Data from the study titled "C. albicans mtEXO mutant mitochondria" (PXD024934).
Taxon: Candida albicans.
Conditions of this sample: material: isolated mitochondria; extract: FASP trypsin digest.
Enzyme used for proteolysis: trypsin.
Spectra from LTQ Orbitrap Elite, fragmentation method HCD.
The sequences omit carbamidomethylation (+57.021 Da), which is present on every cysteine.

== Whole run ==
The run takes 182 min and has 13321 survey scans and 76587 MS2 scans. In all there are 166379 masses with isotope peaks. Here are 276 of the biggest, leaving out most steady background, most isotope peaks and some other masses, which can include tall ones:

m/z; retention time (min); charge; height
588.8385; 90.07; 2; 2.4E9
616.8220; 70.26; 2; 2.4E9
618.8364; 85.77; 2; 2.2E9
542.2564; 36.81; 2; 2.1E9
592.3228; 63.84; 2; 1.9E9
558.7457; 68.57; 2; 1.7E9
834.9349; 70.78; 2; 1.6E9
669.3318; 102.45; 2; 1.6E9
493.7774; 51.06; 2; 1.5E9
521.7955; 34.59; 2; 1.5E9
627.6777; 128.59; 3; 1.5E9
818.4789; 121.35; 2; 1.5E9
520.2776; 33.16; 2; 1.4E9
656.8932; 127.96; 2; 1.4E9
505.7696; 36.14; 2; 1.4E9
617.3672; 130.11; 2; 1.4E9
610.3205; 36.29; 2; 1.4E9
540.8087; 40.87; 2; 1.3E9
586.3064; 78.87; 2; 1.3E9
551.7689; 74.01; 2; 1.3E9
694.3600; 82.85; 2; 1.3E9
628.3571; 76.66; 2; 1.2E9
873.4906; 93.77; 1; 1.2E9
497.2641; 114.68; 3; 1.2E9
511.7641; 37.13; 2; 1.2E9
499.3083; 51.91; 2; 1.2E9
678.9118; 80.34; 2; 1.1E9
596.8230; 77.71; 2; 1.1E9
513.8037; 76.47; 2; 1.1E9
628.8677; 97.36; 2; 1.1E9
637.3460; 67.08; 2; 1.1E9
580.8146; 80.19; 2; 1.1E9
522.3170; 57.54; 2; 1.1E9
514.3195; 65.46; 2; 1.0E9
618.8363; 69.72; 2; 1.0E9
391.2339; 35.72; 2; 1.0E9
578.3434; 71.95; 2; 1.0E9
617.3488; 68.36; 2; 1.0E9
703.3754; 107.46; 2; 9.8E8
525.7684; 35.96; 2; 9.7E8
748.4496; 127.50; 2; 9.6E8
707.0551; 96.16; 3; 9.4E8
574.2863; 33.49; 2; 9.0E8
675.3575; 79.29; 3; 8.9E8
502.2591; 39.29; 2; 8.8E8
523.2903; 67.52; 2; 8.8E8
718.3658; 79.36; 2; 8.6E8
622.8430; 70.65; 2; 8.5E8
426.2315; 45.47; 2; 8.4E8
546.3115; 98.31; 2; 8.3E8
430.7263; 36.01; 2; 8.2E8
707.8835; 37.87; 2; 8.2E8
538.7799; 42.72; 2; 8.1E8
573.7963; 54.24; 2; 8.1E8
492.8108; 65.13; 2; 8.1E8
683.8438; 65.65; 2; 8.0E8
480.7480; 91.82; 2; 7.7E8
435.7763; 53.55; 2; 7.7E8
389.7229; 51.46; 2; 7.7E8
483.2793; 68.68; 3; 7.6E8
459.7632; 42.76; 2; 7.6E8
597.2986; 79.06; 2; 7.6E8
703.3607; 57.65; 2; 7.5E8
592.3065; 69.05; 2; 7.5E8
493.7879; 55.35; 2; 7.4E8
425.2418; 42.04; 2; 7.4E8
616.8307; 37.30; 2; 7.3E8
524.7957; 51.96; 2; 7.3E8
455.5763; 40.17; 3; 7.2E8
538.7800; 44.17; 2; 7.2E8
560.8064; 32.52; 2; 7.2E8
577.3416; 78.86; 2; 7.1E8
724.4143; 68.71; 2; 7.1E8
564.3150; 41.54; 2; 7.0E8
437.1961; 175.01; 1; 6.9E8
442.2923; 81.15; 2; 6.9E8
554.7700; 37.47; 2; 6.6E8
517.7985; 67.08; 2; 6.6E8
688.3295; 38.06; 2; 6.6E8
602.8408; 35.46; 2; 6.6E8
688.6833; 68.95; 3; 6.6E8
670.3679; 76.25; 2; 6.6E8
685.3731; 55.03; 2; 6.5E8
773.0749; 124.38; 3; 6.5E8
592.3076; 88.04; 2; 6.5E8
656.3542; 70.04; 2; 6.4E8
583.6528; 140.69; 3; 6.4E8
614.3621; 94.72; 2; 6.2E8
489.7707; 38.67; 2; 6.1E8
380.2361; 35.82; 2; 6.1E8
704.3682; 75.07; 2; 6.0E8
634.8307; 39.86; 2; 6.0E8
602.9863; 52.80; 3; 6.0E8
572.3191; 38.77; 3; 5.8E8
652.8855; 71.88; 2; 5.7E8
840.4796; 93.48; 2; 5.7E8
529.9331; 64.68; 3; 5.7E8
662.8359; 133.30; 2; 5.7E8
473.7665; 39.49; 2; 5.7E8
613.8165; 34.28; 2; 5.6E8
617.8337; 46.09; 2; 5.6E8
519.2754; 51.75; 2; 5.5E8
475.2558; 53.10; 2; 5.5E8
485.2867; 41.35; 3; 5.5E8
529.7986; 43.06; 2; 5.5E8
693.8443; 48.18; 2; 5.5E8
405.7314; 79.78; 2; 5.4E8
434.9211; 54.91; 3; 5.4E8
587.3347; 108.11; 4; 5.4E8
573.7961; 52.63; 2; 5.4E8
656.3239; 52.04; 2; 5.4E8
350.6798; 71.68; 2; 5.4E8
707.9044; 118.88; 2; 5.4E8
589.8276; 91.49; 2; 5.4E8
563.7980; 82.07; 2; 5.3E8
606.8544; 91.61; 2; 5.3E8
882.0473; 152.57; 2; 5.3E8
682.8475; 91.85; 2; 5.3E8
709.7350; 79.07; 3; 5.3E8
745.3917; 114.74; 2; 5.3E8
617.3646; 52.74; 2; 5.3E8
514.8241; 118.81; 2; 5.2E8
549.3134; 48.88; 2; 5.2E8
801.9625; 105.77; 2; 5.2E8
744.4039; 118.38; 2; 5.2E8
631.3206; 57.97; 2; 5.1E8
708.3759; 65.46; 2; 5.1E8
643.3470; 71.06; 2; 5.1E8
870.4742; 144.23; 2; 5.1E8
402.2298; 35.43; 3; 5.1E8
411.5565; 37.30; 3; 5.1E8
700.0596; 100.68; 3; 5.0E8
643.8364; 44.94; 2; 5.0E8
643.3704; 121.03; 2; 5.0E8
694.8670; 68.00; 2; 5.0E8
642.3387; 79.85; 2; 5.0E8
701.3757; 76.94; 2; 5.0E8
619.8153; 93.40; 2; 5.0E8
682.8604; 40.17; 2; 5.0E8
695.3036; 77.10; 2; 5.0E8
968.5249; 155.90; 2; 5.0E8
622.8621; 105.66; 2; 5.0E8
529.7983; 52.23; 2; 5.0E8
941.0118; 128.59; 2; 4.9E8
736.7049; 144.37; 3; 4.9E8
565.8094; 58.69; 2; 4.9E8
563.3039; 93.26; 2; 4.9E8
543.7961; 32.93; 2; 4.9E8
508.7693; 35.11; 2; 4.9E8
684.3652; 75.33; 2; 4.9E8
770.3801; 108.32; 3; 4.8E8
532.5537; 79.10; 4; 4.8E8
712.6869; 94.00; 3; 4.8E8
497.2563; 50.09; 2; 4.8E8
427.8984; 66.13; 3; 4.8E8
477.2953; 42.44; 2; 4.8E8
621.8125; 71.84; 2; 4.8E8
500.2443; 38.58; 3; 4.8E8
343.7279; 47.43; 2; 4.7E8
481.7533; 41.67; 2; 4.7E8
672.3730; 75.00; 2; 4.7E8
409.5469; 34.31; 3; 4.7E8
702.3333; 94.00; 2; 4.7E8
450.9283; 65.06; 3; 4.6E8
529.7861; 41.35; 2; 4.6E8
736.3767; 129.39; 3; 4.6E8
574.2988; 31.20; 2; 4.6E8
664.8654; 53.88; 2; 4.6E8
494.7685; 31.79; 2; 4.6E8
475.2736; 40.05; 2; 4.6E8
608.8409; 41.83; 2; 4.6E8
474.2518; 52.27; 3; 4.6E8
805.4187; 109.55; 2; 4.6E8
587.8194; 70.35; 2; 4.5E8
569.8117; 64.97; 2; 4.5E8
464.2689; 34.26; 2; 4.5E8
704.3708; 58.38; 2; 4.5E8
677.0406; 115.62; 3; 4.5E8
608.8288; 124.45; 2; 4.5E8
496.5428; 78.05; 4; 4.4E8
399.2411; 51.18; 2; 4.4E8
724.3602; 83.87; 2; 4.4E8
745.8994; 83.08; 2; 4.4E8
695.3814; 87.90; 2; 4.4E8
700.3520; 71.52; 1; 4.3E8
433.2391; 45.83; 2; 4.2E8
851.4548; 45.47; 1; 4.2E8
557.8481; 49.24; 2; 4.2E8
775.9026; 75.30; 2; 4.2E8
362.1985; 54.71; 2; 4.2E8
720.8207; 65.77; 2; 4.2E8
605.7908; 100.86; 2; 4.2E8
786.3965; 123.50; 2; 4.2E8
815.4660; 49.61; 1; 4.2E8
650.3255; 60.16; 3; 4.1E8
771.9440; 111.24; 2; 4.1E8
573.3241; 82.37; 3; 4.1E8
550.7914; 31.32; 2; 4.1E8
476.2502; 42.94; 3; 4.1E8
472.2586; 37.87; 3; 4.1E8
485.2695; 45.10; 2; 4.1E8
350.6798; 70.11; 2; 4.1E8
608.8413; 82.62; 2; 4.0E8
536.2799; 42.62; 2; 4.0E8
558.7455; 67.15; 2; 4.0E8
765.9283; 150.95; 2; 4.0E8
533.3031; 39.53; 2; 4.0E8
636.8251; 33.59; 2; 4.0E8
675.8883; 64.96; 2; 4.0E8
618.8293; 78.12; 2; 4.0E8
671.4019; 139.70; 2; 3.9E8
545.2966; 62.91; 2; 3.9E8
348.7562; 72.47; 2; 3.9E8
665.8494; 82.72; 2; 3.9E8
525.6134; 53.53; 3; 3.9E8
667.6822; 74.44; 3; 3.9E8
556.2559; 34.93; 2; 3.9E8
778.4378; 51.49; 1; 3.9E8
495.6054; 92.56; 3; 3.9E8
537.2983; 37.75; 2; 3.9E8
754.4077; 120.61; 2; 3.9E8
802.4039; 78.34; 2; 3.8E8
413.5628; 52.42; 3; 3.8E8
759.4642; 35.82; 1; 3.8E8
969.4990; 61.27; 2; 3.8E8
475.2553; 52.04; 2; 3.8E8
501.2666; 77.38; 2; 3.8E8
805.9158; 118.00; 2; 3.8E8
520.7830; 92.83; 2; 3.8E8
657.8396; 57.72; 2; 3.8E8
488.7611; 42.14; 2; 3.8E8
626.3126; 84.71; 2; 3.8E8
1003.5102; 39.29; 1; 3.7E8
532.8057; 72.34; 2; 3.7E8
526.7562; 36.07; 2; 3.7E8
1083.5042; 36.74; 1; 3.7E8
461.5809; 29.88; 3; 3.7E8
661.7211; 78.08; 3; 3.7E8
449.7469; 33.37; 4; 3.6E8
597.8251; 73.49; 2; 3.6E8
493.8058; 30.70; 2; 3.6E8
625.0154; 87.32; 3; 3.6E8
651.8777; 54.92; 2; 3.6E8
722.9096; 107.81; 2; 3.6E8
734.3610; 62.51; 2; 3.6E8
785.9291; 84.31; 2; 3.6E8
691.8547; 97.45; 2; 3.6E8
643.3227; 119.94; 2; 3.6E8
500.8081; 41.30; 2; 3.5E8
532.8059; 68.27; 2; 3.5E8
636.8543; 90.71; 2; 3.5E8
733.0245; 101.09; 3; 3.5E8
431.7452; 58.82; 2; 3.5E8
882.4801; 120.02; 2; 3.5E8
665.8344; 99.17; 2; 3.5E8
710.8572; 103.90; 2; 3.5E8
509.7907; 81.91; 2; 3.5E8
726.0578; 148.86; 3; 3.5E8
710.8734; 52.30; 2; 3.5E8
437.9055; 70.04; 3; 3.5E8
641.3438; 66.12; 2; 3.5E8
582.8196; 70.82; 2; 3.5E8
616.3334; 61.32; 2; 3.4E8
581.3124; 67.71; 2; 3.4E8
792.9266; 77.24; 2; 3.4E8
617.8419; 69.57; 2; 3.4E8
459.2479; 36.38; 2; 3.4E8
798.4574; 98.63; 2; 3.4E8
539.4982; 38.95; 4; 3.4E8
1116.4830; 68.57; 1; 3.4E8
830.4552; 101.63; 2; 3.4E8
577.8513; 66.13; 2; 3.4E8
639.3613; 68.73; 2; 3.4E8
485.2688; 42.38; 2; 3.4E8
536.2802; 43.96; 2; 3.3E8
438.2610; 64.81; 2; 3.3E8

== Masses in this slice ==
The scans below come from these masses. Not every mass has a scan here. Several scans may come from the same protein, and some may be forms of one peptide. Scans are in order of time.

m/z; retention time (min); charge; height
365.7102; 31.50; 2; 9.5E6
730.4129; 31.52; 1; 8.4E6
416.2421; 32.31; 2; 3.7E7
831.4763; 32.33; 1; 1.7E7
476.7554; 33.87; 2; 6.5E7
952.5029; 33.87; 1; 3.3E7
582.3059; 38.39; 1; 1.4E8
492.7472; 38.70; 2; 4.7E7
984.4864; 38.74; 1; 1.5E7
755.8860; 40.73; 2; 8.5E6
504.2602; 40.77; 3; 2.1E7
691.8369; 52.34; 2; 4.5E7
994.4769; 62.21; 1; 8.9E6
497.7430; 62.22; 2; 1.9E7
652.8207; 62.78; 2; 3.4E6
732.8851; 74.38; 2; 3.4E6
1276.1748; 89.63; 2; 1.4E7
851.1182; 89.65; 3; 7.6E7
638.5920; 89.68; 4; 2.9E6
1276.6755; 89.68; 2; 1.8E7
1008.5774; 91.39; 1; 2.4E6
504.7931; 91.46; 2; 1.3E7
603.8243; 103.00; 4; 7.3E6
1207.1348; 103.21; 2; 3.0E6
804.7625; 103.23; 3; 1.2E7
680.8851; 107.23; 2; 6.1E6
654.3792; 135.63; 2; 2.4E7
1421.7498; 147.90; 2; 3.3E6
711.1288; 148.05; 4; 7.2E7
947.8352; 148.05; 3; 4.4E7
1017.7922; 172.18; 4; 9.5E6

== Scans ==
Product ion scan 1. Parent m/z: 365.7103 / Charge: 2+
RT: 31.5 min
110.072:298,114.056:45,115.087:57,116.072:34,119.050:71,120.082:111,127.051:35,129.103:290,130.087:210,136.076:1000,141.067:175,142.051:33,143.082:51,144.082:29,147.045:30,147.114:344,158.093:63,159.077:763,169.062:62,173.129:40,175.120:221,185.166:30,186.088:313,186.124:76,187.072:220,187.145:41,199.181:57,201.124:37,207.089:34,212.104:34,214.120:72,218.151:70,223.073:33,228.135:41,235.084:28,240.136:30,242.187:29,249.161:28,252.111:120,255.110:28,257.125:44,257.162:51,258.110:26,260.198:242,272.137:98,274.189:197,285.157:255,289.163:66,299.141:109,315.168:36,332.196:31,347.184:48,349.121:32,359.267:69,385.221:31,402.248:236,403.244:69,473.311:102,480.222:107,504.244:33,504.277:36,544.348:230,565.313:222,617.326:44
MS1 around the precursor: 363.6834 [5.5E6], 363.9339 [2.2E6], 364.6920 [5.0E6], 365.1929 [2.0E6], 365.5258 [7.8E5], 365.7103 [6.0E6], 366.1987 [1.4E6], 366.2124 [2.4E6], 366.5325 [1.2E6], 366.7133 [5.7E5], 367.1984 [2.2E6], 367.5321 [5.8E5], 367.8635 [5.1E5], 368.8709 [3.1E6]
Peak identities:
m/z 147.114: y1
m/z 260.198: y2
m/z 359.267: y3
m/z 473.311: y4
m/z 544.348: y5
m/z 187.072: b2
m/z 258.110: b3
m/z 129.103: y1-H2O
m/z 130.087: y1-NH3
m/z 242.187: y2-H2O
m/z 169.062: b2-H2O
m/z 159.077: a2
m/z 257.125: int AAN
m/z 285.157: int ANV
Plausible peptides:
#1 DAANVLK | 99%

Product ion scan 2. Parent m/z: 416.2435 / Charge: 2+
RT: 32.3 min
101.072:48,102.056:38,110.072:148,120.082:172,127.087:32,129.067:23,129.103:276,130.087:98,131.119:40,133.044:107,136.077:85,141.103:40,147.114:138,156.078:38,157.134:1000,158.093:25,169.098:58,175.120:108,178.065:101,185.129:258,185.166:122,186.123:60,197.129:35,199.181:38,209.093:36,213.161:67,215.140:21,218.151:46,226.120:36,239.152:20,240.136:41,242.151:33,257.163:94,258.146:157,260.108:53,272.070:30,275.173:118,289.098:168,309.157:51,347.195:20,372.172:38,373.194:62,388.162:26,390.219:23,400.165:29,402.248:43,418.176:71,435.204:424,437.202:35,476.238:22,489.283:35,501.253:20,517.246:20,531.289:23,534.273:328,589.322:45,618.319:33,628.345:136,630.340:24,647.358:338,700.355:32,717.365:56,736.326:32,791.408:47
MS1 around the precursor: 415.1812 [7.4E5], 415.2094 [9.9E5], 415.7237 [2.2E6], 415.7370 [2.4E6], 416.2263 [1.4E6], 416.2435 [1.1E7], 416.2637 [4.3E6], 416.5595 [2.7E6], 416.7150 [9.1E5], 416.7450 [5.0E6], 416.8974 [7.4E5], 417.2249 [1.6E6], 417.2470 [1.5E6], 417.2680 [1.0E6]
Peak identities:
m/z 147.114: y1
m/z 275.173: y2
m/z 435.204: y3
m/z 534.273: y4
m/z 647.358: y5
m/z 185.129: b2
m/z 129.103: y1-H2O
m/z 130.087: y1-NH3
m/z 257.163: y2-H2O
m/z 258.146: y2-NH3
m/z 418.176: y3-NH3
m/z 517.246: y4-NH3
m/z 157.134: a2
m/z 185.166: int IV-CO
m/z 213.161: int IV
m/z 260.108: int VC
m/z 289.098: int CQ
m/z 373.194: int IVC
m/z 501.253: int IVCQ
m/z 101.072: imm. Q
m/z 133.044: imm. C(cam)
Plausible peptides:
#1 AIIVCQK | 99%

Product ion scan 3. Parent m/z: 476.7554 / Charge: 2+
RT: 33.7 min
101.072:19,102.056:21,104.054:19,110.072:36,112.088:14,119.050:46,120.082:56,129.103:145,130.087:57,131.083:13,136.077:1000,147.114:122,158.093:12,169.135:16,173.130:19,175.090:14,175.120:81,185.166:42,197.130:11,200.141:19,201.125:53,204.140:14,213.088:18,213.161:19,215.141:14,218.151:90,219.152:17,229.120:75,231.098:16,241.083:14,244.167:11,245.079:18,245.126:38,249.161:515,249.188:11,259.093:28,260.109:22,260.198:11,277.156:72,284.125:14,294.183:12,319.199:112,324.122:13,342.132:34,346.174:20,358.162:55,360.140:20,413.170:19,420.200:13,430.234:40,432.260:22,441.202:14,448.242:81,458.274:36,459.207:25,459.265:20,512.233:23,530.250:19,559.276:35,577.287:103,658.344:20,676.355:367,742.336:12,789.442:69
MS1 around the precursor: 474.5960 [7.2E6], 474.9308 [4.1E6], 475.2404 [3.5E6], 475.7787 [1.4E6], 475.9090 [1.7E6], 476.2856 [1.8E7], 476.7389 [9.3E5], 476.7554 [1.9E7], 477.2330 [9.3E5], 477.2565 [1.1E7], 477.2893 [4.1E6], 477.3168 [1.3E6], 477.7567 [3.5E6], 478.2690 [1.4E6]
Peak identities:
m/z 147.114: y1
m/z 218.151: y2
m/z 319.199: y3
m/z 448.242: y4
m/z 577.287: y5
m/z 676.355: y6
m/z 789.442: y7
m/z 277.156: b2
m/z 129.103: y1-H2O
m/z 130.087: y1-NH3
m/z 200.141: y2-H2O
m/z 201.125: y2-NH3
m/z 430.234: y4-H2O
m/z 559.276: y5-H2O
m/z 658.344: y6-H2O
m/z 249.161: a2
m/z 185.166: int IV-CO
m/z 213.088: int ET-H2O
m/z 213.161: int IV
m/z 229.120: int VE
m/z 231.098: int ET
m/z 241.083: int EE-H2O
m/z 259.093: int EE
m/z 342.132: int EET-H2O
m/z 358.162: int VEE
m/z 360.140: int EET
m/z 102.056: imm. E
m/z 136.077: imm. Y
Plausible peptides:
#1 YIVEETAK | 99%

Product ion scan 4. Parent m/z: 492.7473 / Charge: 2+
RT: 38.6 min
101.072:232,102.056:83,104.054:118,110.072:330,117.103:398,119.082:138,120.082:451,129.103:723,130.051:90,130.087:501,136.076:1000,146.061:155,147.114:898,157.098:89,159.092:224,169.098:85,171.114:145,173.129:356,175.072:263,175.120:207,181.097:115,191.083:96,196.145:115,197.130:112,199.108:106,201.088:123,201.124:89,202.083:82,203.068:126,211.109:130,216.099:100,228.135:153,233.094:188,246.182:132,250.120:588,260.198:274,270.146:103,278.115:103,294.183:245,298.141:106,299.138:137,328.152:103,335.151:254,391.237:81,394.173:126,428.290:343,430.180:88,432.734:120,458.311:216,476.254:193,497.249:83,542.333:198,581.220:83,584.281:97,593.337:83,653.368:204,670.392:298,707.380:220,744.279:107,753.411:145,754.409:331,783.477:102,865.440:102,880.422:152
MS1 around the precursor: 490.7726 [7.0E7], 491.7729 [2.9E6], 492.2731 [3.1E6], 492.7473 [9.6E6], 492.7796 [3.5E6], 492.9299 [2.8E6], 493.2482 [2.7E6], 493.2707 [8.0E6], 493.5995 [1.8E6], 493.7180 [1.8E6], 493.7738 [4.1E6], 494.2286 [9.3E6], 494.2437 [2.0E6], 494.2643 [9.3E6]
Peak identities:
m/z 147.114: y1
m/z 260.198: y2
m/z 391.237: y3
m/z 593.337: y5
m/z 707.380: y6
m/z 278.115: b2
m/z 129.103: y1-H2O
m/z 130.087: y1-NH3
m/z 250.120: a2
m/z 104.054: imm. M
m/z 136.076: imm. Y
Plausible peptides:
#1 NYNTTMIK | 99%

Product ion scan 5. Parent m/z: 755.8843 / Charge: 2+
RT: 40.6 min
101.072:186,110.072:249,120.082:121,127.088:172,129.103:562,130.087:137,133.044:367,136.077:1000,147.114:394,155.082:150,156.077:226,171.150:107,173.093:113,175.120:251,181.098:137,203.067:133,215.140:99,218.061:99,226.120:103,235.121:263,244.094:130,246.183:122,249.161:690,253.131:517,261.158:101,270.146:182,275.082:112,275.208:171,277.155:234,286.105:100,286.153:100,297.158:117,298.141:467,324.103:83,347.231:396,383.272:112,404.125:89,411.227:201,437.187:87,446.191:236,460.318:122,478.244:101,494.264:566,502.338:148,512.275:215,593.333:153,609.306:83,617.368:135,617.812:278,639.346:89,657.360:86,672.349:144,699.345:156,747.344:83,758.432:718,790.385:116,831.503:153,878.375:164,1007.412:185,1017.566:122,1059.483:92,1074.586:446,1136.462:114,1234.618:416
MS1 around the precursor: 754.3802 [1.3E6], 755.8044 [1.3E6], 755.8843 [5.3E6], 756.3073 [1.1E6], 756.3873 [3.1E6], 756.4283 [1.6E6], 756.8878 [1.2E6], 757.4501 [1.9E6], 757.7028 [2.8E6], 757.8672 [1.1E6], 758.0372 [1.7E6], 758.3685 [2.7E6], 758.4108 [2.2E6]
Peak identities:
m/z 147.114: y1
m/z 275.208: y2
m/z 502.338: y4
m/z 617.368: y5
m/z 831.503: y7
m/z 1017.566: y9
m/z 1074.586: y10
m/z 1234.618: y11
m/z 617.812: y11²⁺
m/z 699.345: y12²⁺
m/z 277.155: b2
m/z 437.187: b3
m/z 129.103: y1-H2O
m/z 130.087: y1-NH3
m/z 609.306: y11-NH3²⁺
m/z 249.161: a2
m/z 244.094: int GGE
m/z 275.082: int CGG
m/z 404.125: int CGGE
m/z 101.072: imm. Q
m/z 133.044: imm. C(cam)
m/z 136.077: imm. Y
Plausible peptides:
#1 IYCGGETIDQVKK | 99%

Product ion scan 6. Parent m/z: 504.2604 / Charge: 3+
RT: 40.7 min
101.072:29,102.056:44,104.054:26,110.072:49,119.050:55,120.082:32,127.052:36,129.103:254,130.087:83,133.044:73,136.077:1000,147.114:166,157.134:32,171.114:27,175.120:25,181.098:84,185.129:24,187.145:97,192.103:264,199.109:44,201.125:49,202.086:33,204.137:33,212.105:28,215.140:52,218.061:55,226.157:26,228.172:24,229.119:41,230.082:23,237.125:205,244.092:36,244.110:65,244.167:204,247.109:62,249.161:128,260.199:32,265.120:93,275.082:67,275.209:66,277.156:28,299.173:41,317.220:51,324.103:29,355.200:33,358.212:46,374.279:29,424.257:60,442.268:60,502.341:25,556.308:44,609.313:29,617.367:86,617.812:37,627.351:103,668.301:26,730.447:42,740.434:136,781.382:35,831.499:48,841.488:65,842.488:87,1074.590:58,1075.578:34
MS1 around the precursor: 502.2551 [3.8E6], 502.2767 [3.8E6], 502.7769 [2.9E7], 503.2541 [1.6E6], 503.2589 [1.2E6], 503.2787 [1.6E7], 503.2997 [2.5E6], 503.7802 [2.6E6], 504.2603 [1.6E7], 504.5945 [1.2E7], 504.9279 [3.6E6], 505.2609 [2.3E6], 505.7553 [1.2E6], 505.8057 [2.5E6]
Same neutral mass as scan 5, at another charge and at about the same time. The peaks in common include scan 5's b2, y1, y2, y4, y5, y7, y10 and y11²⁺.
Peak identities:
m/z 147.114: y1
m/z 275.209: y2
m/z 374.279: y3
m/z 502.341: y4
m/z 617.367: y5
m/z 730.447: y6
m/z 831.499: y7
m/z 1074.590: y10
m/z 617.812: y11²⁺
m/z 277.156: b2
m/z 129.103: y1-H2O
m/z 130.087: y1-NH3
m/z 249.161: a2
m/z 275.082: int CGG
m/z 101.072: imm. Q
m/z 102.056: imm. E
m/z 133.044: imm. C(cam)
m/z 136.077: imm. Y
Plausible peptides:
#1 IYCGGETIDQVKK | 99%
Further peaks fit a co-eluting peptide: YTIANPTPK [z=2] - y2 244.167, b2 265.120, y4 442.268, y5 556.308, y6 627.351, y7 740.434, y8 841.488

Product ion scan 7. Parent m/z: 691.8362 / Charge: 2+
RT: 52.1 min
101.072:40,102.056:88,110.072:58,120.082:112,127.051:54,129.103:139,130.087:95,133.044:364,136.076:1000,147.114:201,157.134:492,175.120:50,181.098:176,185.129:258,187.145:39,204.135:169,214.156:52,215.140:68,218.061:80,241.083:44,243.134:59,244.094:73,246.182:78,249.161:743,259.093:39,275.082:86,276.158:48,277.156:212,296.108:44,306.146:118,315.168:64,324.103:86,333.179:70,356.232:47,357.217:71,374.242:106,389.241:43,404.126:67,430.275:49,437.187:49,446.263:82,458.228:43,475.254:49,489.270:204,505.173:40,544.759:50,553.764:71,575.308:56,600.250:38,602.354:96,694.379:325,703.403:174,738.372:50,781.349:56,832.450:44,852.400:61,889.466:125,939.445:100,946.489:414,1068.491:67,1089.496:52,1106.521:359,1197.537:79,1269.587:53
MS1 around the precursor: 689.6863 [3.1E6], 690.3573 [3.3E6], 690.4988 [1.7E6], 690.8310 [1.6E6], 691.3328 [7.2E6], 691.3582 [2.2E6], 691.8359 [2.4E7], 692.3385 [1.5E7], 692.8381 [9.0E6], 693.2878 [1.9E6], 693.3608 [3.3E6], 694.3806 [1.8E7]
Against scan 5, this peptide measures about 128.10 Da lighter. The peaks in common include that scan's b2, b3 and y1. Shifted by that mass: scan 5's y4 to 374.242 (y3 here), y5 to 489.270 (y4 here), y7 to 703.403 (y6 here), y9 to 889.466 (y8 here), y10 to 946.489 (y9 here).
Peak identities:
m/z 147.114: y1
m/z 246.182: y2
m/z 374.242: y3
m/z 489.270: y4
m/z 602.354: y5
m/z 703.403: y6
m/z 832.450: y7
m/z 889.466: y8
m/z 946.489: y9
m/z 1106.521: y10
m/z 553.764: y10²⁺
m/z 1269.587: y11
m/z 277.156: b2
m/z 437.187: b3
m/z 129.103: y1-H2O
m/z 130.087: y1-NH3
m/z 356.232: y3-H2O
m/z 357.217: y3-NH3
m/z 1089.496: y10-NH3
m/z 544.759: y10-H2O²⁺
m/z 249.161: a2
m/z 187.145: int TI-CO
m/z 215.140: int TI
m/z 218.061: int CG
m/z 244.094: int DQ
m/z 275.082: int CGG
m/z 296.108: int YC-CO
m/z 324.103: int YC
m/z 404.126: int CGGE
m/z 458.228: int TIDQ
m/z 101.072: imm. Q
m/z 102.056: imm. E
m/z 133.044: imm. C(cam)
m/z 136.076: imm. Y
Plausible peptides:
#1 IYCGGETIDQVK | 99%
Further peaks fit a co-eluting peptide: ALEESNYELEGK [z=2] - b2 185.129, y2 204.135, y3 333.179, y4 446.263, y5 575.308, y6 738.372, y8 939.445, y9 1068.491, y10 1197.537

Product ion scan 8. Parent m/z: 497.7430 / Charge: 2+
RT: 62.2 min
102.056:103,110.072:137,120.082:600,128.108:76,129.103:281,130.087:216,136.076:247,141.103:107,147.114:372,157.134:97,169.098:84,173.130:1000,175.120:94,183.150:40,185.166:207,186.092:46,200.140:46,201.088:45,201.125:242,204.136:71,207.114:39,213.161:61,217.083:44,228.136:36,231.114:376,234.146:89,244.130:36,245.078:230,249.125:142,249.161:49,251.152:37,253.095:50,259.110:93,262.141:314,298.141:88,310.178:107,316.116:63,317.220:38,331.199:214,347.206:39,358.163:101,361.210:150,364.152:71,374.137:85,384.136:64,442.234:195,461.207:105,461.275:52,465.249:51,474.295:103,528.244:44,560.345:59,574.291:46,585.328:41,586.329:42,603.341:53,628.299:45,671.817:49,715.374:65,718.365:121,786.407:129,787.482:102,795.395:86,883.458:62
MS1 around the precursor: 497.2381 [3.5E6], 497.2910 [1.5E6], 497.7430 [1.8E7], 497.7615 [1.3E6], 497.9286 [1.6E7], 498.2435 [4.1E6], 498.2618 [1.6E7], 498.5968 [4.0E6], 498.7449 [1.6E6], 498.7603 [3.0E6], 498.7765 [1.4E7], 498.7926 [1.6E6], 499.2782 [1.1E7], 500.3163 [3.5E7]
Peak identities:
m/z 147.114: y1
m/z 262.141: y2
m/z 361.210: y3
m/z 474.295: y4
m/z 603.341: y5
m/z 718.365: y6
m/z 129.103: y1-H2O
m/z 130.087: y1-NH3
m/z 244.130: y2-H2O
m/z 585.328: y5-H2O
m/z 259.110: b2-H2O
m/z 374.137: b3-H2O
m/z 102.056: a1
m/z 249.125: a2
m/z 364.152: a3
m/z 358.163: int DEL
m/z 120.082: imm. F
Plausible peptides:
#1 EFDELVDK | 99%

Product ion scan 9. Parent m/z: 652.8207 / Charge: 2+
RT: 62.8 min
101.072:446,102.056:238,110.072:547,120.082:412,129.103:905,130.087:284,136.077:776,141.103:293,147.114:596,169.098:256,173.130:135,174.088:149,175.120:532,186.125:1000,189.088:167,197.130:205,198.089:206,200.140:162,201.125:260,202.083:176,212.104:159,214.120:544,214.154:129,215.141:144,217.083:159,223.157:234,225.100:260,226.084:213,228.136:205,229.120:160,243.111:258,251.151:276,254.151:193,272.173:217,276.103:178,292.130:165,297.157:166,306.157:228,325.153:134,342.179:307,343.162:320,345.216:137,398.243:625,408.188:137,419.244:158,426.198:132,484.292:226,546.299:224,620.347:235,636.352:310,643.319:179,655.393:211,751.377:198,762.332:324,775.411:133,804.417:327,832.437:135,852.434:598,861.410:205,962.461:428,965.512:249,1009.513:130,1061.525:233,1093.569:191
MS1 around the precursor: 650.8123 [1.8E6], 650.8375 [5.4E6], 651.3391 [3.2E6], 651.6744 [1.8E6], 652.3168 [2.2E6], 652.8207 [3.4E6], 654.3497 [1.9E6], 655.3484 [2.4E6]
Peak identities:
m/z 175.120: y1
m/z 272.173: y2
m/z 762.332: y6
m/z 861.410: y7
m/z 962.461: y8
m/z 1061.525: y9
m/z 243.111: b2
m/z 342.179: b3
m/z 225.100: b2-H2O
m/z 226.084: b2-NH3
m/z 325.153: b3-NH3
m/z 426.198: b4-NH3
m/z 101.072: a1
m/z 643.319: parent-H2O²⁺
Plausible peptides:
#1 QNVTVNNMMPR picked at isotope +1 | 99%

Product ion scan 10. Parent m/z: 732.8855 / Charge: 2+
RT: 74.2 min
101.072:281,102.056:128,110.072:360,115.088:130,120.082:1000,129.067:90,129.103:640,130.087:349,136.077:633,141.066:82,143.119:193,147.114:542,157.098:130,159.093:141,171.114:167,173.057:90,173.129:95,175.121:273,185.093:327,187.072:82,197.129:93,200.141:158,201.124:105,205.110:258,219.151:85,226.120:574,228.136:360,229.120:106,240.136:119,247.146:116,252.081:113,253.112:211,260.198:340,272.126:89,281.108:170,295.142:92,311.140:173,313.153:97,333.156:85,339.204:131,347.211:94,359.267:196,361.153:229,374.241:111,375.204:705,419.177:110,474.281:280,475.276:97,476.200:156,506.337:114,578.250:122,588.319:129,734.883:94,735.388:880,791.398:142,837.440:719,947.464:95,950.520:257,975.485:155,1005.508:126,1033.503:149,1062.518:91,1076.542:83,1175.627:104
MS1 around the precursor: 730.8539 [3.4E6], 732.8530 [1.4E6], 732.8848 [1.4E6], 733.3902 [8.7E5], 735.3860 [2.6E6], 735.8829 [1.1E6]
Peak identities:
m/z 147.114: y1
m/z 260.198: y2
m/z 837.440: y7
m/z 950.520: y8
m/z 1175.627: y10
m/z 588.319: y10²⁺
m/z 129.103: y1-H2O
m/z 130.087: y1-NH3
m/z 185.093: b2-H2O
m/z 272.126: b3-H2O
m/z 295.142: int SPQ-H2O
m/z 313.153: int SPQ
m/z 339.204: int PQL
m/z 578.250: int PSTEY
m/z 101.072: imm. Q
m/z 102.056: imm. E
m/z 136.077: imm. Y
Plausible peptides:
#1 TTSPQLPSTEYLK | 85%

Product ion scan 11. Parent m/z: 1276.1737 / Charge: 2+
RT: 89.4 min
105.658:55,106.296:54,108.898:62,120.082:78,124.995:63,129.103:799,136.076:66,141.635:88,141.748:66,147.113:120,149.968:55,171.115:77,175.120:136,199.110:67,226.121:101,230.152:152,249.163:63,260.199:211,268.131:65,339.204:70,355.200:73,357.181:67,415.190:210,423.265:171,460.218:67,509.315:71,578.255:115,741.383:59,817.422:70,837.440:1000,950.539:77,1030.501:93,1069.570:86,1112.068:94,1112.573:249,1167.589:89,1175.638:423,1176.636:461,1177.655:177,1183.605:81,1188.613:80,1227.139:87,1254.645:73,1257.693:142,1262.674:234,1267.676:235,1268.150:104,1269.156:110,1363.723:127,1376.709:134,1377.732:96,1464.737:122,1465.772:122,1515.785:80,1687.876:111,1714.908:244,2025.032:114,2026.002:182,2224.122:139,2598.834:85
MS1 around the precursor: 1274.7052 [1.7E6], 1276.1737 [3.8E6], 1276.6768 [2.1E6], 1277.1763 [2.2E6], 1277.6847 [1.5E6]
Compared with scan 10, this peptide measures about 1086.58 Da heavier. Recurring here: that scan's y1, y2, y7, y8 and y10.
Peak identities:
m/z 147.113: y1
m/z 260.199: y2
m/z 423.265: y3
m/z 837.440: y7
m/z 950.539: y8
m/z 1175.638: y10
m/z 1262.674: y11
m/z 1363.723: y12
m/z 1464.737: y13
m/z 2025.032: y18
m/z 1112.068: y20²⁺
m/z 1188.613: b11
m/z 1376.709: b13
m/z 1714.908: b16
m/z 129.103: y1-H2O
m/z 1167.589: y21-NH3²⁺
m/z 509.315: b5-H2O
m/z 1069.570: b10-H2O
m/z 1267.676: parent-NH3²⁺
m/z 171.115: int PT-CO
m/z 199.110: int PT
m/z 226.121: int PQ
m/z 230.152: int TK
m/z 339.204: int PQL
m/z 120.082: imm. F
m/z 136.076: imm. Y
m/z 1176.636: y10 iso1
Plausible peptides:
#1 VTKPTPTNTFTTSPQLPSTEYLK | 90%

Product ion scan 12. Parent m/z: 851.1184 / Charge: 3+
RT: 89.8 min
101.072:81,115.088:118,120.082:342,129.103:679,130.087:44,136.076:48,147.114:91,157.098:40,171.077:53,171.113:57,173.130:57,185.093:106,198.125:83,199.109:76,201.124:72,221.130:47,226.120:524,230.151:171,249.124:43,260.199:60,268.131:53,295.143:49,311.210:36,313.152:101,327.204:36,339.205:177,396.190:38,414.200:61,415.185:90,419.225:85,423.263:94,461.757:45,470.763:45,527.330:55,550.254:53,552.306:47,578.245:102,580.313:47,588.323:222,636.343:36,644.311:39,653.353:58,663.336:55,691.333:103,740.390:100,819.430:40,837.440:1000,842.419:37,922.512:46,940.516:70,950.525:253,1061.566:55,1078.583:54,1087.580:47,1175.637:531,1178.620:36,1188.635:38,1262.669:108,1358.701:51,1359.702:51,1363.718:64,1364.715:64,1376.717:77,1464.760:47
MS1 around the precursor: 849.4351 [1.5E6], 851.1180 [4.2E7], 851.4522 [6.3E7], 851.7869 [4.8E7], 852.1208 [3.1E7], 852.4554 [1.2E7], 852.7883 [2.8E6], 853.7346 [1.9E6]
Same neutral mass as scan 11, at another charge and at about the same time. Shared peaks include scan 11's y2, y3, y7, y8, y10, y11, y12 and y13.
Peak identities:
m/z 147.114: y1
m/z 260.199: y2
m/z 423.263: y3
m/z 552.306: y4
m/z 653.353: y5
m/z 740.390: y6
m/z 837.440: y7
m/z 419.225: y7²⁺
m/z 950.525: y8
m/z 1078.583: y9
m/z 1175.637: y10
m/z 588.323: y10²⁺
m/z 1262.669: y11
m/z 1363.718: y12
m/z 1464.760: y13
m/z 201.124: b2
m/z 940.516: b9
m/z 470.763: b9²⁺
m/z 1087.580: b10
m/z 1188.635: b11
m/z 1376.717: b13
m/z 129.103: y1-H2O
m/z 130.087: y1-NH3
m/z 819.430: y7-H2O
m/z 1061.566: y9-NH3
m/z 311.210: b3-H2O
m/z 922.512: b9-H2O
m/z 461.757: b9-H2O²⁺
m/z 636.343: b12-H2O²⁺
m/z 1358.701: b13-H2O
m/z 173.130: a2
m/z 157.098: int SP-CO
m/z 171.113: int PT-CO
m/z 185.093: int SP
m/z 198.125: int PQ-CO
m/z 199.109: int PT
m/z 221.130: int TF-CO
m/z 226.120: int PQ
m/z 230.151: int TK
m/z 249.124: int TF
m/z 295.143: int PTN-H2O
m/z 313.152: int PTN
m/z 327.204: int TKP
m/z 339.205: int PQL
m/z 414.200: int TPTN
m/z 415.185: int PSTE
m/z 578.245: int PSTEY
m/z 691.333: int PSTEYL
m/z 101.072: imm. Q
m/z 120.082: imm. F
m/z 136.076: imm. Y
m/z 1359.702: b13-H2O iso1
m/z 1364.715: y12 iso1
Plausible peptides:
#1 VTKPTPTNTFTTSPQLPSTEYLK | 99%

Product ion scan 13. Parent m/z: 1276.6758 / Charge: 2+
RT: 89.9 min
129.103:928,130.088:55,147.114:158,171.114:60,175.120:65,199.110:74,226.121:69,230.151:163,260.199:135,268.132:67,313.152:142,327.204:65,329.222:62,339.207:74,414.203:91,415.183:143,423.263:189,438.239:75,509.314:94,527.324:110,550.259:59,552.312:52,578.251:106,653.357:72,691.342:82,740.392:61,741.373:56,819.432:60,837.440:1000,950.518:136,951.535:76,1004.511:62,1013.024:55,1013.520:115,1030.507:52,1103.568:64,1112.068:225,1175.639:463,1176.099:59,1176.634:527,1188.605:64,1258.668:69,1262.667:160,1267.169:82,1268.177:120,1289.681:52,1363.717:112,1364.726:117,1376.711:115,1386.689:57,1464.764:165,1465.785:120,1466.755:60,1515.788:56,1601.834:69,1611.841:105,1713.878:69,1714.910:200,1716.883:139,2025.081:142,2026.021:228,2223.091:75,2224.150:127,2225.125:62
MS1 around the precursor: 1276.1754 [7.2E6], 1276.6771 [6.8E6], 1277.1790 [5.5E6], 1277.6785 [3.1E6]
Peak identities:
m/z 147.114: y1
m/z 260.199: y2
m/z 423.263: y3
m/z 552.312: y4
m/z 653.357: y5
m/z 740.392: y6
m/z 837.440: y7
m/z 950.518: y8
m/z 1175.639: y10
m/z 1262.667: y11
m/z 1363.717: y12
m/z 1464.764: y13
m/z 1611.841: y14
m/z 1013.024: y18²⁺
m/z 1112.068: y20²⁺
m/z 1176.099: y21²⁺
m/z 329.222: b3
m/z 527.324: b5
m/z 1289.681: b12
m/z 1376.711: b13
m/z 1601.834: b15
m/z 1714.910: b16
m/z 129.103: y1-H2O
m/z 130.088: y1-NH3
m/z 819.432: y7-H2O
m/z 1004.511: y18-NH3²⁺
m/z 1103.568: y20-NH3²⁺
m/z 509.314: b5-H2O
m/z 1267.169: parent-H2O²⁺
m/z 171.114: int PT-CO
m/z 199.110: int PT
m/z 226.121: int PQ
m/z 230.151: int TK
m/z 313.152: int PTN
m/z 327.204: int TKP
m/z 339.207: int PQL
m/z 414.203: int TPTN
m/z 415.183: int PSTE
m/z 578.251: int PSTEY
m/z 1013.520: y18²⁺ iso1
m/z 1176.634: y10 iso1
m/z 1364.726: y12 iso1
Plausible peptides:
#1 VTKPTPTNTFTTSPQLPSTEYLK picked at isotope +1 | 99%

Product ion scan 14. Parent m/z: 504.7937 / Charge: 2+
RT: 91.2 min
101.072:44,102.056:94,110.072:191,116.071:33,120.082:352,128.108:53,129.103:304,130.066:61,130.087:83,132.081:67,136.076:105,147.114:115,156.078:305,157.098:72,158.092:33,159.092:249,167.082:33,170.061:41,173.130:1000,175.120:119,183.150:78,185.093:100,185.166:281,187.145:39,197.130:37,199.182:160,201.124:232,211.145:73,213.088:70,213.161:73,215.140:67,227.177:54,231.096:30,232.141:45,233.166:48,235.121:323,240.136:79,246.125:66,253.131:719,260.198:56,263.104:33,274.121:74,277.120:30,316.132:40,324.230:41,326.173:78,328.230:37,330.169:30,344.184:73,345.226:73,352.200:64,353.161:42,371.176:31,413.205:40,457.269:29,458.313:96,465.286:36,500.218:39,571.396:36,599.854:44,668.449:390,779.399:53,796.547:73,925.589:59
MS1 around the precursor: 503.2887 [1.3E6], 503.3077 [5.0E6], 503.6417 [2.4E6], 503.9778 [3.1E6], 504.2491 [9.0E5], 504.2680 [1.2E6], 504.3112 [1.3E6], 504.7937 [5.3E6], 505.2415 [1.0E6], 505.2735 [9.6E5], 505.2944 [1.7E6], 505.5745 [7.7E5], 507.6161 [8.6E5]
Peak identities:
m/z 156.078: y1
m/z 253.131: y2
m/z 352.200: y3
m/z 465.286: y4
m/z 201.124: b2
m/z 330.169: b3
m/z 235.121: y2-H2O
m/z 413.205: b4-H2O
m/z 173.130: a2
m/z 326.173: int IET-H2O
m/z 344.184: int IET
m/z 457.269: int IETI
m/z 102.056: imm. E
m/z 110.072: imm. H
Plausible peptides:
#1 SIETILVPH | 99%

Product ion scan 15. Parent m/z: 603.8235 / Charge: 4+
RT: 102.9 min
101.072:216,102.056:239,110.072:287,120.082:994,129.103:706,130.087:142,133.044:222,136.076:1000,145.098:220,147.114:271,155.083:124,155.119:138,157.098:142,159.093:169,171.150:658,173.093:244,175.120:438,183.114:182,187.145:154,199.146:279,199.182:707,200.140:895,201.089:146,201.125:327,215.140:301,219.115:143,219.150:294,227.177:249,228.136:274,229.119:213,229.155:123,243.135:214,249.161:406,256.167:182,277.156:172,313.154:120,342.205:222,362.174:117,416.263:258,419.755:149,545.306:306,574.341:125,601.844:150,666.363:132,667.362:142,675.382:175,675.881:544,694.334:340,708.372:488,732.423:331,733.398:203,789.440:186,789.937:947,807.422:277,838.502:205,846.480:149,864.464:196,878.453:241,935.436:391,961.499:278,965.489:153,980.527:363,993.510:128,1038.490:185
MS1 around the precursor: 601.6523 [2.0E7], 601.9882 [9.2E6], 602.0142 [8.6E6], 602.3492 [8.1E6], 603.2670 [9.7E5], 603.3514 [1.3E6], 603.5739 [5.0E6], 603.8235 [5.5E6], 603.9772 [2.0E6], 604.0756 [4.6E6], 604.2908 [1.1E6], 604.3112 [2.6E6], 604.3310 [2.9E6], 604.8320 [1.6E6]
Peak identities:
m/z 175.120: y1
m/z 416.263: y3
m/z 545.306: y4
m/z 708.372: y5
m/z 864.464: y7
m/z 993.510: y8
m/z 243.135: b2
m/z 789.440: y6-H2O
m/z 102.056: a1
m/z 215.140: a2
m/z 342.205: int IID
m/z 101.072: imm. Q
m/z 110.072: imm. H
m/z 136.076: imm. Y
Plausible peptides:
#1 ELIIDAEKHELQEGVYELQR | 90%

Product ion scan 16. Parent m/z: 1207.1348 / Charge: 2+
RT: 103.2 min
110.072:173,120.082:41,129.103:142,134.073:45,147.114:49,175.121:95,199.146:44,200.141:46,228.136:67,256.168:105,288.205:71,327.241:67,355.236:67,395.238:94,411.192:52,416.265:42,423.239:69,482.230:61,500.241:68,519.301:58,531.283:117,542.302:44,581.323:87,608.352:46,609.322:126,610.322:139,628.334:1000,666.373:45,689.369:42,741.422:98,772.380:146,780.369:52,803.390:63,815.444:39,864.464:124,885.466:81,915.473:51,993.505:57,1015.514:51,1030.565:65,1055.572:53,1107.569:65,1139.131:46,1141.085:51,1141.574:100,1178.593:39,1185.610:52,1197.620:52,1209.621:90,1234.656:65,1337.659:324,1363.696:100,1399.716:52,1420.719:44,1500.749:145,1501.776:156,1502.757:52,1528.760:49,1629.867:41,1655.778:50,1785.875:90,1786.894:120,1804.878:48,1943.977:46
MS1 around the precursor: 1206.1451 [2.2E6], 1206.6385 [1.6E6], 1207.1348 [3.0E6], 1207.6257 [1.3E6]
Peak identities:
m/z 175.121: y1
m/z 416.265: y3
m/z 864.464: y7
m/z 993.505: y8
m/z 1234.656: y10
m/z 1363.696: y11
m/z 1500.749: y12
m/z 1943.977: y16
m/z 609.322: y10-NH3²⁺
m/z 1197.620: parent-H2O²⁺
m/z 110.072: imm. H
Plausible peptides:
#1 ELIIDAEKHELQEGVYELQR picked at isotope +1 | 90%

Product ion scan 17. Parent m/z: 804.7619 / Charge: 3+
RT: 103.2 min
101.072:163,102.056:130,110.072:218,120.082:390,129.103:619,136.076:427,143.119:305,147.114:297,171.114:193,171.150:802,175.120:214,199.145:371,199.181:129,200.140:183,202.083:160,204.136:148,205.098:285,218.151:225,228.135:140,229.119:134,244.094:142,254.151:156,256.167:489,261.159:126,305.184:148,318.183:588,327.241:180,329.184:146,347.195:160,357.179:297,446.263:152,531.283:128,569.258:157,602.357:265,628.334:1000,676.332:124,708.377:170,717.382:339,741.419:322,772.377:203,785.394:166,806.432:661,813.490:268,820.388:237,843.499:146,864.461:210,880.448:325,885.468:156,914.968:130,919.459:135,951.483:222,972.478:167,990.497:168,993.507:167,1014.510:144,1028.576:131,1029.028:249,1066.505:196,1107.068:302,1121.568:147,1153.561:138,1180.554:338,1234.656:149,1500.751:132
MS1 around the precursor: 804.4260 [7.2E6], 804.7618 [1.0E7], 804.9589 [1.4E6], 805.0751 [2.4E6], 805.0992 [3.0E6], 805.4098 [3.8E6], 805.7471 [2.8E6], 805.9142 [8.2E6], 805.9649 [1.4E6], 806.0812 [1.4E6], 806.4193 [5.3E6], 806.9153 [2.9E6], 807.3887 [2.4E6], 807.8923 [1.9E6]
Same neutral mass as scan 15, at another charge and at about the same time. Recurring here: scan 15's y1, y5, y7 and y8.
Peak identities:
m/z 175.120: y1
m/z 708.377: y5
m/z 864.461: y7
m/z 993.507: y8
m/z 1121.568: y9
m/z 1234.656: y10
m/z 1500.751: y12
m/z 914.968: y15²⁺
m/z 972.478: y16²⁺
m/z 1029.028: y17²⁺
m/z 990.497: b17-NH3²⁺
m/z 102.056: a1
m/z 101.072: imm. Q
m/z 110.072: imm. H
m/z 136.076: imm. Y
Plausible peptides:
#1 ELIIDAEKHELQEGVYELQR | 90%

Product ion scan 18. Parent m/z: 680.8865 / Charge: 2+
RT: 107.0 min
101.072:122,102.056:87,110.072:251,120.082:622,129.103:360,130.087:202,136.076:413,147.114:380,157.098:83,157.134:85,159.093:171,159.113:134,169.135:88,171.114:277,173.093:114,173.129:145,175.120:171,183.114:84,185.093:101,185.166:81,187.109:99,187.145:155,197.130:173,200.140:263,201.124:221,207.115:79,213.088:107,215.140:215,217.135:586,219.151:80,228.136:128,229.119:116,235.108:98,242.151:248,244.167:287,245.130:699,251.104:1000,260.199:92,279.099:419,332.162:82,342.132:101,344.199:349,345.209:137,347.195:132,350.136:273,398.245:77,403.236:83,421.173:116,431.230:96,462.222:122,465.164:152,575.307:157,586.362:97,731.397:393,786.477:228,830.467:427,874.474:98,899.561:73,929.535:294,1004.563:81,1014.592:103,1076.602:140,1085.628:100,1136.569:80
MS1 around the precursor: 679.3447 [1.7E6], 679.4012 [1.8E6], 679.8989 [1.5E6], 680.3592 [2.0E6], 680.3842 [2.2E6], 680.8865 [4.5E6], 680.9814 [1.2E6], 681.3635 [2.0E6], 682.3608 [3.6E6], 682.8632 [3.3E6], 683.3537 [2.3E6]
Peak identities:
m/z 147.114: y1
m/z 347.195: y3
m/z 462.222: y4
m/z 575.307: y5
m/z 731.397: y7
m/z 830.467: y8
m/z 929.535: y9
m/z 1076.602: y10
m/z 187.109: b2
m/z 431.230: b4
m/z 129.103: y1-H2O
m/z 130.087: y1-NH3
m/z 159.113: a2
m/z 403.236: a4
m/z 332.162: int SPF
m/z 344.199: int PFV
m/z 102.056: imm. E
m/z 120.082: imm. F
Plausible peptides:
#1 VSPFVVGVIDAEK picked at isotope +1 | 99%

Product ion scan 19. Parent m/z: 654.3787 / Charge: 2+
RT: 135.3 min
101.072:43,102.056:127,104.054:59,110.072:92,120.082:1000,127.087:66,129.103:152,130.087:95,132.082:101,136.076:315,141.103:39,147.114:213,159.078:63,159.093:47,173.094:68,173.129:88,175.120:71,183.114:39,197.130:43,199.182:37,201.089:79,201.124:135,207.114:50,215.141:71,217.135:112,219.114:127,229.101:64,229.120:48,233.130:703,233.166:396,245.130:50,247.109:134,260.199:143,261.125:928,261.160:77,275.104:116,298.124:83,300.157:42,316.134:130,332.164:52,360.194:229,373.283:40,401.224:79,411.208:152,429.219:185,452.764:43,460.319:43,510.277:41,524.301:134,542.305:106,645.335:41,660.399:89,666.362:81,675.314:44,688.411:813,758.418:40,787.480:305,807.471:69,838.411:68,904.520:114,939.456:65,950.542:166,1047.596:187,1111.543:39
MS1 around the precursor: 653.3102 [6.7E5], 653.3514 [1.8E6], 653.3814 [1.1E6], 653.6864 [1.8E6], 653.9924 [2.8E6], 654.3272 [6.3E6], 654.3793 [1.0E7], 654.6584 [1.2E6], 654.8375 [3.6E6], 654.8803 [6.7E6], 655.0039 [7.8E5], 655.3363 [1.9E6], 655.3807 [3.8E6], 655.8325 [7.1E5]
Peak identities:
m/z 147.114: y1
m/z 260.199: y2
m/z 373.283: y3
m/z 460.319: y4
m/z 688.411: y6
m/z 787.480: y7
m/z 950.542: y8
m/z 1047.596: y9
m/z 524.301: y9²⁺
m/z 261.160: b2
m/z 129.103: y1-H2O
m/z 130.087: y1-NH3
m/z 233.166: a2
m/z 173.129: int SI-CO
m/z 183.114: int SI-H2O
m/z 197.130: int VP
m/z 201.124: int SI
m/z 217.135: int FP-CO
m/z 229.101: int PM
m/z 233.130: int PY-CO
m/z 245.130: int FP
m/z 261.125: int PY
m/z 298.124: int PMS-H2O
m/z 316.134: int PMS
m/z 332.164: int MSI
m/z 360.194: int PYV
m/z 429.219: int PMSI
m/z 542.305: int PMSII
m/z 104.054: imm. M
m/z 120.082: imm. F
m/z 136.076: imm. Y
Plausible peptides:
#1 LFPYVPMSIIK | 99%

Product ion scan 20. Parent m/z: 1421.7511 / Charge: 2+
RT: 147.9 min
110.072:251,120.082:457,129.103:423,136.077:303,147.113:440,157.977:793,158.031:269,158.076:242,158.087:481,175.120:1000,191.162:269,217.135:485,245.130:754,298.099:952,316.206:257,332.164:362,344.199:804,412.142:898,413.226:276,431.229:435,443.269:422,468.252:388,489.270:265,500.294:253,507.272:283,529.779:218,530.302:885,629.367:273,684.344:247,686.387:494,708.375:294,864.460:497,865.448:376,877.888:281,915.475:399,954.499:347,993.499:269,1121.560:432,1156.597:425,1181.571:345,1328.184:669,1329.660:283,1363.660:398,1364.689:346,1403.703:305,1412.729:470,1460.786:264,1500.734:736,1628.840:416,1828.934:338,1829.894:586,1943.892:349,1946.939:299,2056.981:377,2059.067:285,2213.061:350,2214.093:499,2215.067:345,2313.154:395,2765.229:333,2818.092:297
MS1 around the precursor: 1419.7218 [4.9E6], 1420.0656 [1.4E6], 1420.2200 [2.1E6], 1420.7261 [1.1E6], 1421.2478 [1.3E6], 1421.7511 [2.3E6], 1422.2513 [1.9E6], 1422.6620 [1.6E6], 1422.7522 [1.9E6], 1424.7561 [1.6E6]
Peak identities:
m/z 175.120: y1
m/z 708.375: y5
m/z 864.460: y7
m/z 993.499: y8
m/z 1121.560: y9
m/z 1500.734: y12
m/z 1628.840: y13
m/z 1828.934: y15
m/z 1156.597: y20²⁺
m/z 1328.184: y23²⁺
m/z 431.229: b4
m/z 530.302: b5
m/z 629.367: b6
m/z 686.387: b7
m/z 1460.786: b14-H2O
m/z 1412.729: parent-NH3²⁺
m/z 332.164: int SPF
m/z 344.199: int PFV
m/z 443.269: int PFVV
m/z 110.072: imm. H
m/z 120.082: imm. F
m/z 136.077: imm. Y
Plausible peptides:
#1 VSPFVVGVIDAEKHELQEGVYELQR picked at isotope +1 | 99%

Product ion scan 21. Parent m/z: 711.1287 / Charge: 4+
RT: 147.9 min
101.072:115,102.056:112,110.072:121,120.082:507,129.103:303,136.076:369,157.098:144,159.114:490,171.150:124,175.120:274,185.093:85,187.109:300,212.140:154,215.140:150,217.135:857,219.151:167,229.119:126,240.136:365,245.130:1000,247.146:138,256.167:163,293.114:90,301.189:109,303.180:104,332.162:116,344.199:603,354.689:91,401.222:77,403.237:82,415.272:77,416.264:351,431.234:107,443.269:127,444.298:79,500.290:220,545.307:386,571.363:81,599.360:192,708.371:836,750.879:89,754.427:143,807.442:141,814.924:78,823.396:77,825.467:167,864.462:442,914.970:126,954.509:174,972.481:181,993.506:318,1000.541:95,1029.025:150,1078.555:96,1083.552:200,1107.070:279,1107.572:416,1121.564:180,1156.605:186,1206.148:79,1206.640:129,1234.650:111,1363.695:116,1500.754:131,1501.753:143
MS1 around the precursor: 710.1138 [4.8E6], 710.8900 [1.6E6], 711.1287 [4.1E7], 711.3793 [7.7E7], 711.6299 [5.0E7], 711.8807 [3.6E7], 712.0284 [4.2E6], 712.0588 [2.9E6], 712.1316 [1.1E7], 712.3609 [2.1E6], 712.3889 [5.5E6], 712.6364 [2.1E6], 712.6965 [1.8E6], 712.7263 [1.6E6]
Peak identities:
m/z 175.120: y1
m/z 303.180: y2
m/z 416.264: y3
m/z 545.307: y4
m/z 708.371: y5
m/z 354.689: y5²⁺
m/z 807.442: y6
m/z 864.462: y7
m/z 993.506: y8
m/z 1121.564: y9
m/z 1234.650: y10
m/z 1363.695: y11
m/z 1500.754: y12
m/z 750.879: y12²⁺
m/z 814.924: y13²⁺
m/z 914.970: y15²⁺
m/z 972.481: y16²⁺
m/z 1029.025: y17²⁺
m/z 1078.555: y18²⁺
m/z 1107.070: y19²⁺
m/z 1156.605: y20²⁺
m/z 1206.148: y21²⁺
m/z 187.109: b2
m/z 431.234: b4
m/z 159.114: a2
m/z 256.167: a3
m/z 403.237: a4
m/z 129.103: int VG-CO
m/z 157.098: int VG
m/z 185.093: int SP
m/z 217.135: int PF-CO
m/z 219.151: int FV-CO
m/z 229.119: int ID
m/z 245.130: int PF
m/z 247.146: int FV
m/z 293.114: int YE
m/z 332.162: int SPF
m/z 344.199: int PFV
m/z 443.269: int PFVV
m/z 500.290: int PFVVG
m/z 599.360: int PFVVGV
m/z 101.072: imm. Q
m/z 102.056: imm. E
m/z 110.072: imm. H
m/z 120.082: imm. F
m/z 136.076: imm. Y
m/z 1107.572: y19²⁺ iso1
m/z 1206.640: y21²⁺ iso1
m/z 1501.753: y12 iso1
Plausible peptides:
#1 VSPFVVGVIDAEKHELQEGVYELQR | 99%

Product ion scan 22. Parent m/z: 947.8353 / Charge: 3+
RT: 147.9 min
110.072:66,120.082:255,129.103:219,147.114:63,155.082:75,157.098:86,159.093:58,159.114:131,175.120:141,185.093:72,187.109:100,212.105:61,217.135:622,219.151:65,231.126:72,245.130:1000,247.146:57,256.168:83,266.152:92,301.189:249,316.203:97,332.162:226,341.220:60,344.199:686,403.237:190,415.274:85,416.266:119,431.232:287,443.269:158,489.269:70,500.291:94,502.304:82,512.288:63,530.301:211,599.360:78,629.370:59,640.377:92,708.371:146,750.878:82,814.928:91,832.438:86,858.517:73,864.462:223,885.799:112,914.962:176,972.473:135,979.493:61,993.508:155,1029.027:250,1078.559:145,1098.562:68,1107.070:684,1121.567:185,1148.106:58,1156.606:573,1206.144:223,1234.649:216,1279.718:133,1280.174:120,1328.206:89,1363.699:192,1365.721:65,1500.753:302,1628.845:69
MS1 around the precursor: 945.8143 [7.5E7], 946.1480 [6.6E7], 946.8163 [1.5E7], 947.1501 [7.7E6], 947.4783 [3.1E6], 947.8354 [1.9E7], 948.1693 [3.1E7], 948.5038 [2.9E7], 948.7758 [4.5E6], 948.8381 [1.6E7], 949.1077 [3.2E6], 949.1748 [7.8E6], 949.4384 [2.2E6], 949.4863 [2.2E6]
The same neutral mass as scan 21, in a different charge state and at about the same time. The peaks in common include scan 21's y12²⁺, y13²⁺, y15²⁺, y17²⁺, y18²⁺, y19²⁺, y20²⁺ and y21²⁺.
Peak identities:
m/z 175.120: y1
m/z 416.266: y3
m/z 708.371: y5
m/z 864.462: y7
m/z 993.508: y8
m/z 1121.567: y9
m/z 1234.649: y10
m/z 1363.699: y11
m/z 1500.753: y12
m/z 750.878: y12²⁺
m/z 1628.845: y13
m/z 814.928: y13²⁺
m/z 914.962: y15²⁺
m/z 1029.027: y17²⁺
m/z 1078.559: y18²⁺
m/z 1107.070: y19²⁺
m/z 1156.606: y20²⁺
m/z 1206.144: y21²⁺
m/z 1328.206: y23²⁺
m/z 885.799: y23³⁺
m/z 187.109: b2
m/z 431.232: b4
m/z 530.301: b5
m/z 629.370: b6
m/z 1098.562: y19-NH3²⁺
m/z 266.152: b3-H2O
m/z 512.288: b5-H2O
m/z 159.114: a2
m/z 256.168: a3
m/z 403.237: a4
m/z 502.304: a5
m/z 129.103: int VG-CO
m/z 157.098: int VG
m/z 185.093: int SP
m/z 217.135: int PF-CO
m/z 219.151: int FV-CO
m/z 245.130: int PF
m/z 247.146: int FV
m/z 332.162: int SPF
m/z 344.199: int PFV
m/z 443.269: int PFVV
m/z 500.291: int PFVVG
m/z 599.360: int PFVVGV
m/z 110.072: imm. H
m/z 120.082: imm. F
Plausible peptides:
#1 VSPFVVGVIDAEKHELQEGVYELQR | 99%

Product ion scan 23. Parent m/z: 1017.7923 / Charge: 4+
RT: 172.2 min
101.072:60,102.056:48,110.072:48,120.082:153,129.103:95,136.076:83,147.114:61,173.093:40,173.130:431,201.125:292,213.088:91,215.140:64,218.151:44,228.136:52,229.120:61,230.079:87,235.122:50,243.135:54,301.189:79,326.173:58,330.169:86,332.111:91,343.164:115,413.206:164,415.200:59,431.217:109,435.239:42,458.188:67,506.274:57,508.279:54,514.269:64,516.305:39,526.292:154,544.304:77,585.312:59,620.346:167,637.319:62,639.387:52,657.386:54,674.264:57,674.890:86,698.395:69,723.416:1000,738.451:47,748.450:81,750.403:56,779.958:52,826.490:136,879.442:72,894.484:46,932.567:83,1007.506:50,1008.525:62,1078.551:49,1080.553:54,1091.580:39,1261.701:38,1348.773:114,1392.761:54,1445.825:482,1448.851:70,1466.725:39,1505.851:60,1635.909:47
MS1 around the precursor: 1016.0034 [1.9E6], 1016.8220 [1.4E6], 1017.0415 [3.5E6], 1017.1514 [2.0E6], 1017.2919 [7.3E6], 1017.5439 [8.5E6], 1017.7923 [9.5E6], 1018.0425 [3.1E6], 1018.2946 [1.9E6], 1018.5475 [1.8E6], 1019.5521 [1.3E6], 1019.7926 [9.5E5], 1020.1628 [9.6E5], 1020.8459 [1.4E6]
Peak identities:
m/z 147.114: y1
m/z 218.151: y2
m/z 620.346: y6
m/z 932.567: y9
m/z 1348.773: y13
m/z 674.890: y13²⁺
m/z 1445.825: y14
m/z 723.416: y14²⁺
m/z 779.958: y15²⁺
m/z 201.125: b2
m/z 330.169: b3
m/z 431.217: b4
m/z 544.304: b5
m/z 657.386: b6
m/z 1392.761: b13
m/z 1505.851: b14
m/z 129.103: y1-H2O
m/z 413.206: b4-H2O
m/z 526.292: b5-H2O
m/z 738.451: b7-H2O
m/z 173.130: a2
m/z 516.305: a5
m/z 173.093: int AT
m/z 215.140: int TI
m/z 228.136: int IN
m/z 229.120: int DI
m/z 230.079: int ND
m/z 235.122: int PH
m/z 243.135: int IE
m/z 326.173: int DIP
m/z 332.111: int TDD
m/z 343.164: int DIN
m/z 415.200: int PPGY
m/z 435.239: int VPHT
m/z 458.188: int DDIN
m/z 506.274: int PHTVA
m/z 514.269: int PPGYV
m/z 637.319: int PHTVAM
m/z 101.072: imm. Q
m/z 102.056: imm. E
m/z 110.072: imm. H
m/z 120.082: imm. F
m/z 136.076: imm. Y
Plausible peptides:
#1 SIETILVPHTVAMIEQATDDINDIPPGYVALKPTGFAK picked at isotope +3 | 75%
#2 SIETILVPHTVAMIEQATDDIN(deam)DIPPGYVALKPTGFAK picked at isotope +2 | 5%
#3 SIETILVPHTVAMIEQ(deam)ATDDINDIPPGYVALKPTGFAK picked at isotope +2 | 5%

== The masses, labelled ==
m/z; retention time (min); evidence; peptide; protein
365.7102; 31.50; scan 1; DAANVLK; PUT1
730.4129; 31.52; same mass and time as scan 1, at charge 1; DAANVLK; PUT1
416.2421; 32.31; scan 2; AIIVCQK; PUT1
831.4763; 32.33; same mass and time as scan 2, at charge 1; AIIVCQK; PUT1
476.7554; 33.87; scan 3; YIVEETAK; PUT1
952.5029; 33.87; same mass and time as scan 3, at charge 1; YIVEETAK; PUT1
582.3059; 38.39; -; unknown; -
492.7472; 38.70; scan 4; NYNTTMIK; PUT1
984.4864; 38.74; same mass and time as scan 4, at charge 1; NYNTTMIK; PUT1
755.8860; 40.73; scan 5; IYCGGETIDQVKK; PUT1
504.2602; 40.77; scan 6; IYCGGETIDQVKK; PUT1
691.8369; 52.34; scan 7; IYCGGETIDQVK; PUT1
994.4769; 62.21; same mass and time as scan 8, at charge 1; EFDELVDK; PUT1
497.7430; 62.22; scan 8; EFDELVDK; PUT1
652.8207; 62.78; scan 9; QNVTVNNMMPR picked at isotope +1; PUT1
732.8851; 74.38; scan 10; TTSPQLPSTEYLK; PUT1
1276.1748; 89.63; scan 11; VTKPTPTNTFTTSPQLPSTEYLK; PUT1
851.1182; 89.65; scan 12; VTKPTPTNTFTTSPQLPSTEYLK; PUT1
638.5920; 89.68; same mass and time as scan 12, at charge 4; VTKPTPTNTFTTSPQLPSTEYLK; PUT1
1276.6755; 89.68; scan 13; VTKPTPTNTFTTSPQLPSTEYLK picked at isotope +1; PUT1
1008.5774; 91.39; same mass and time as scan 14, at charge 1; SIETILVPH; PUT1
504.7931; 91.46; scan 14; SIETILVPH; PUT1
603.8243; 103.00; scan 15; ELIIDAEKHELQEGVYELQR; a variant or close relative of PUT1
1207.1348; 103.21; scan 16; ELIIDAEKHELQEGVYELQR picked at isotope +1; a variant or close relative of PUT1
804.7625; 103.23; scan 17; ELIIDAEKHELQEGVYELQR; a variant or close relative of PUT1
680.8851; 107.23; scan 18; VSPFVVGVIDAEK picked at isotope +1; PUT1
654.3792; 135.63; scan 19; LFPYVPMSIIK; PUT1
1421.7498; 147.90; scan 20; VSPFVVGVIDAEKHELQEGVYELQR picked at isotope +1; PUT1
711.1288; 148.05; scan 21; VSPFVVGVIDAEKHELQEGVYELQR; PUT1
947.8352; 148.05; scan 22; VSPFVVGVIDAEKHELQEGVYELQR; PUT1
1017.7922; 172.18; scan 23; SIETILVPHTVAMIEQATDDINDIPPGYVALKPTGFAK picked at isotope +3 (uncertain); PUT1

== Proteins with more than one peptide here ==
- Scans 1, 2, 3, 4, 5, 6, 7, 8, 9, 10, 11, 12, 13, 14, 15, 16, 17, 18, 19, 20, 21, 22 and 23: 16 peptides of Proline dehydrogenase (PUT1, A0A1D8PNH4) or of its close relatives.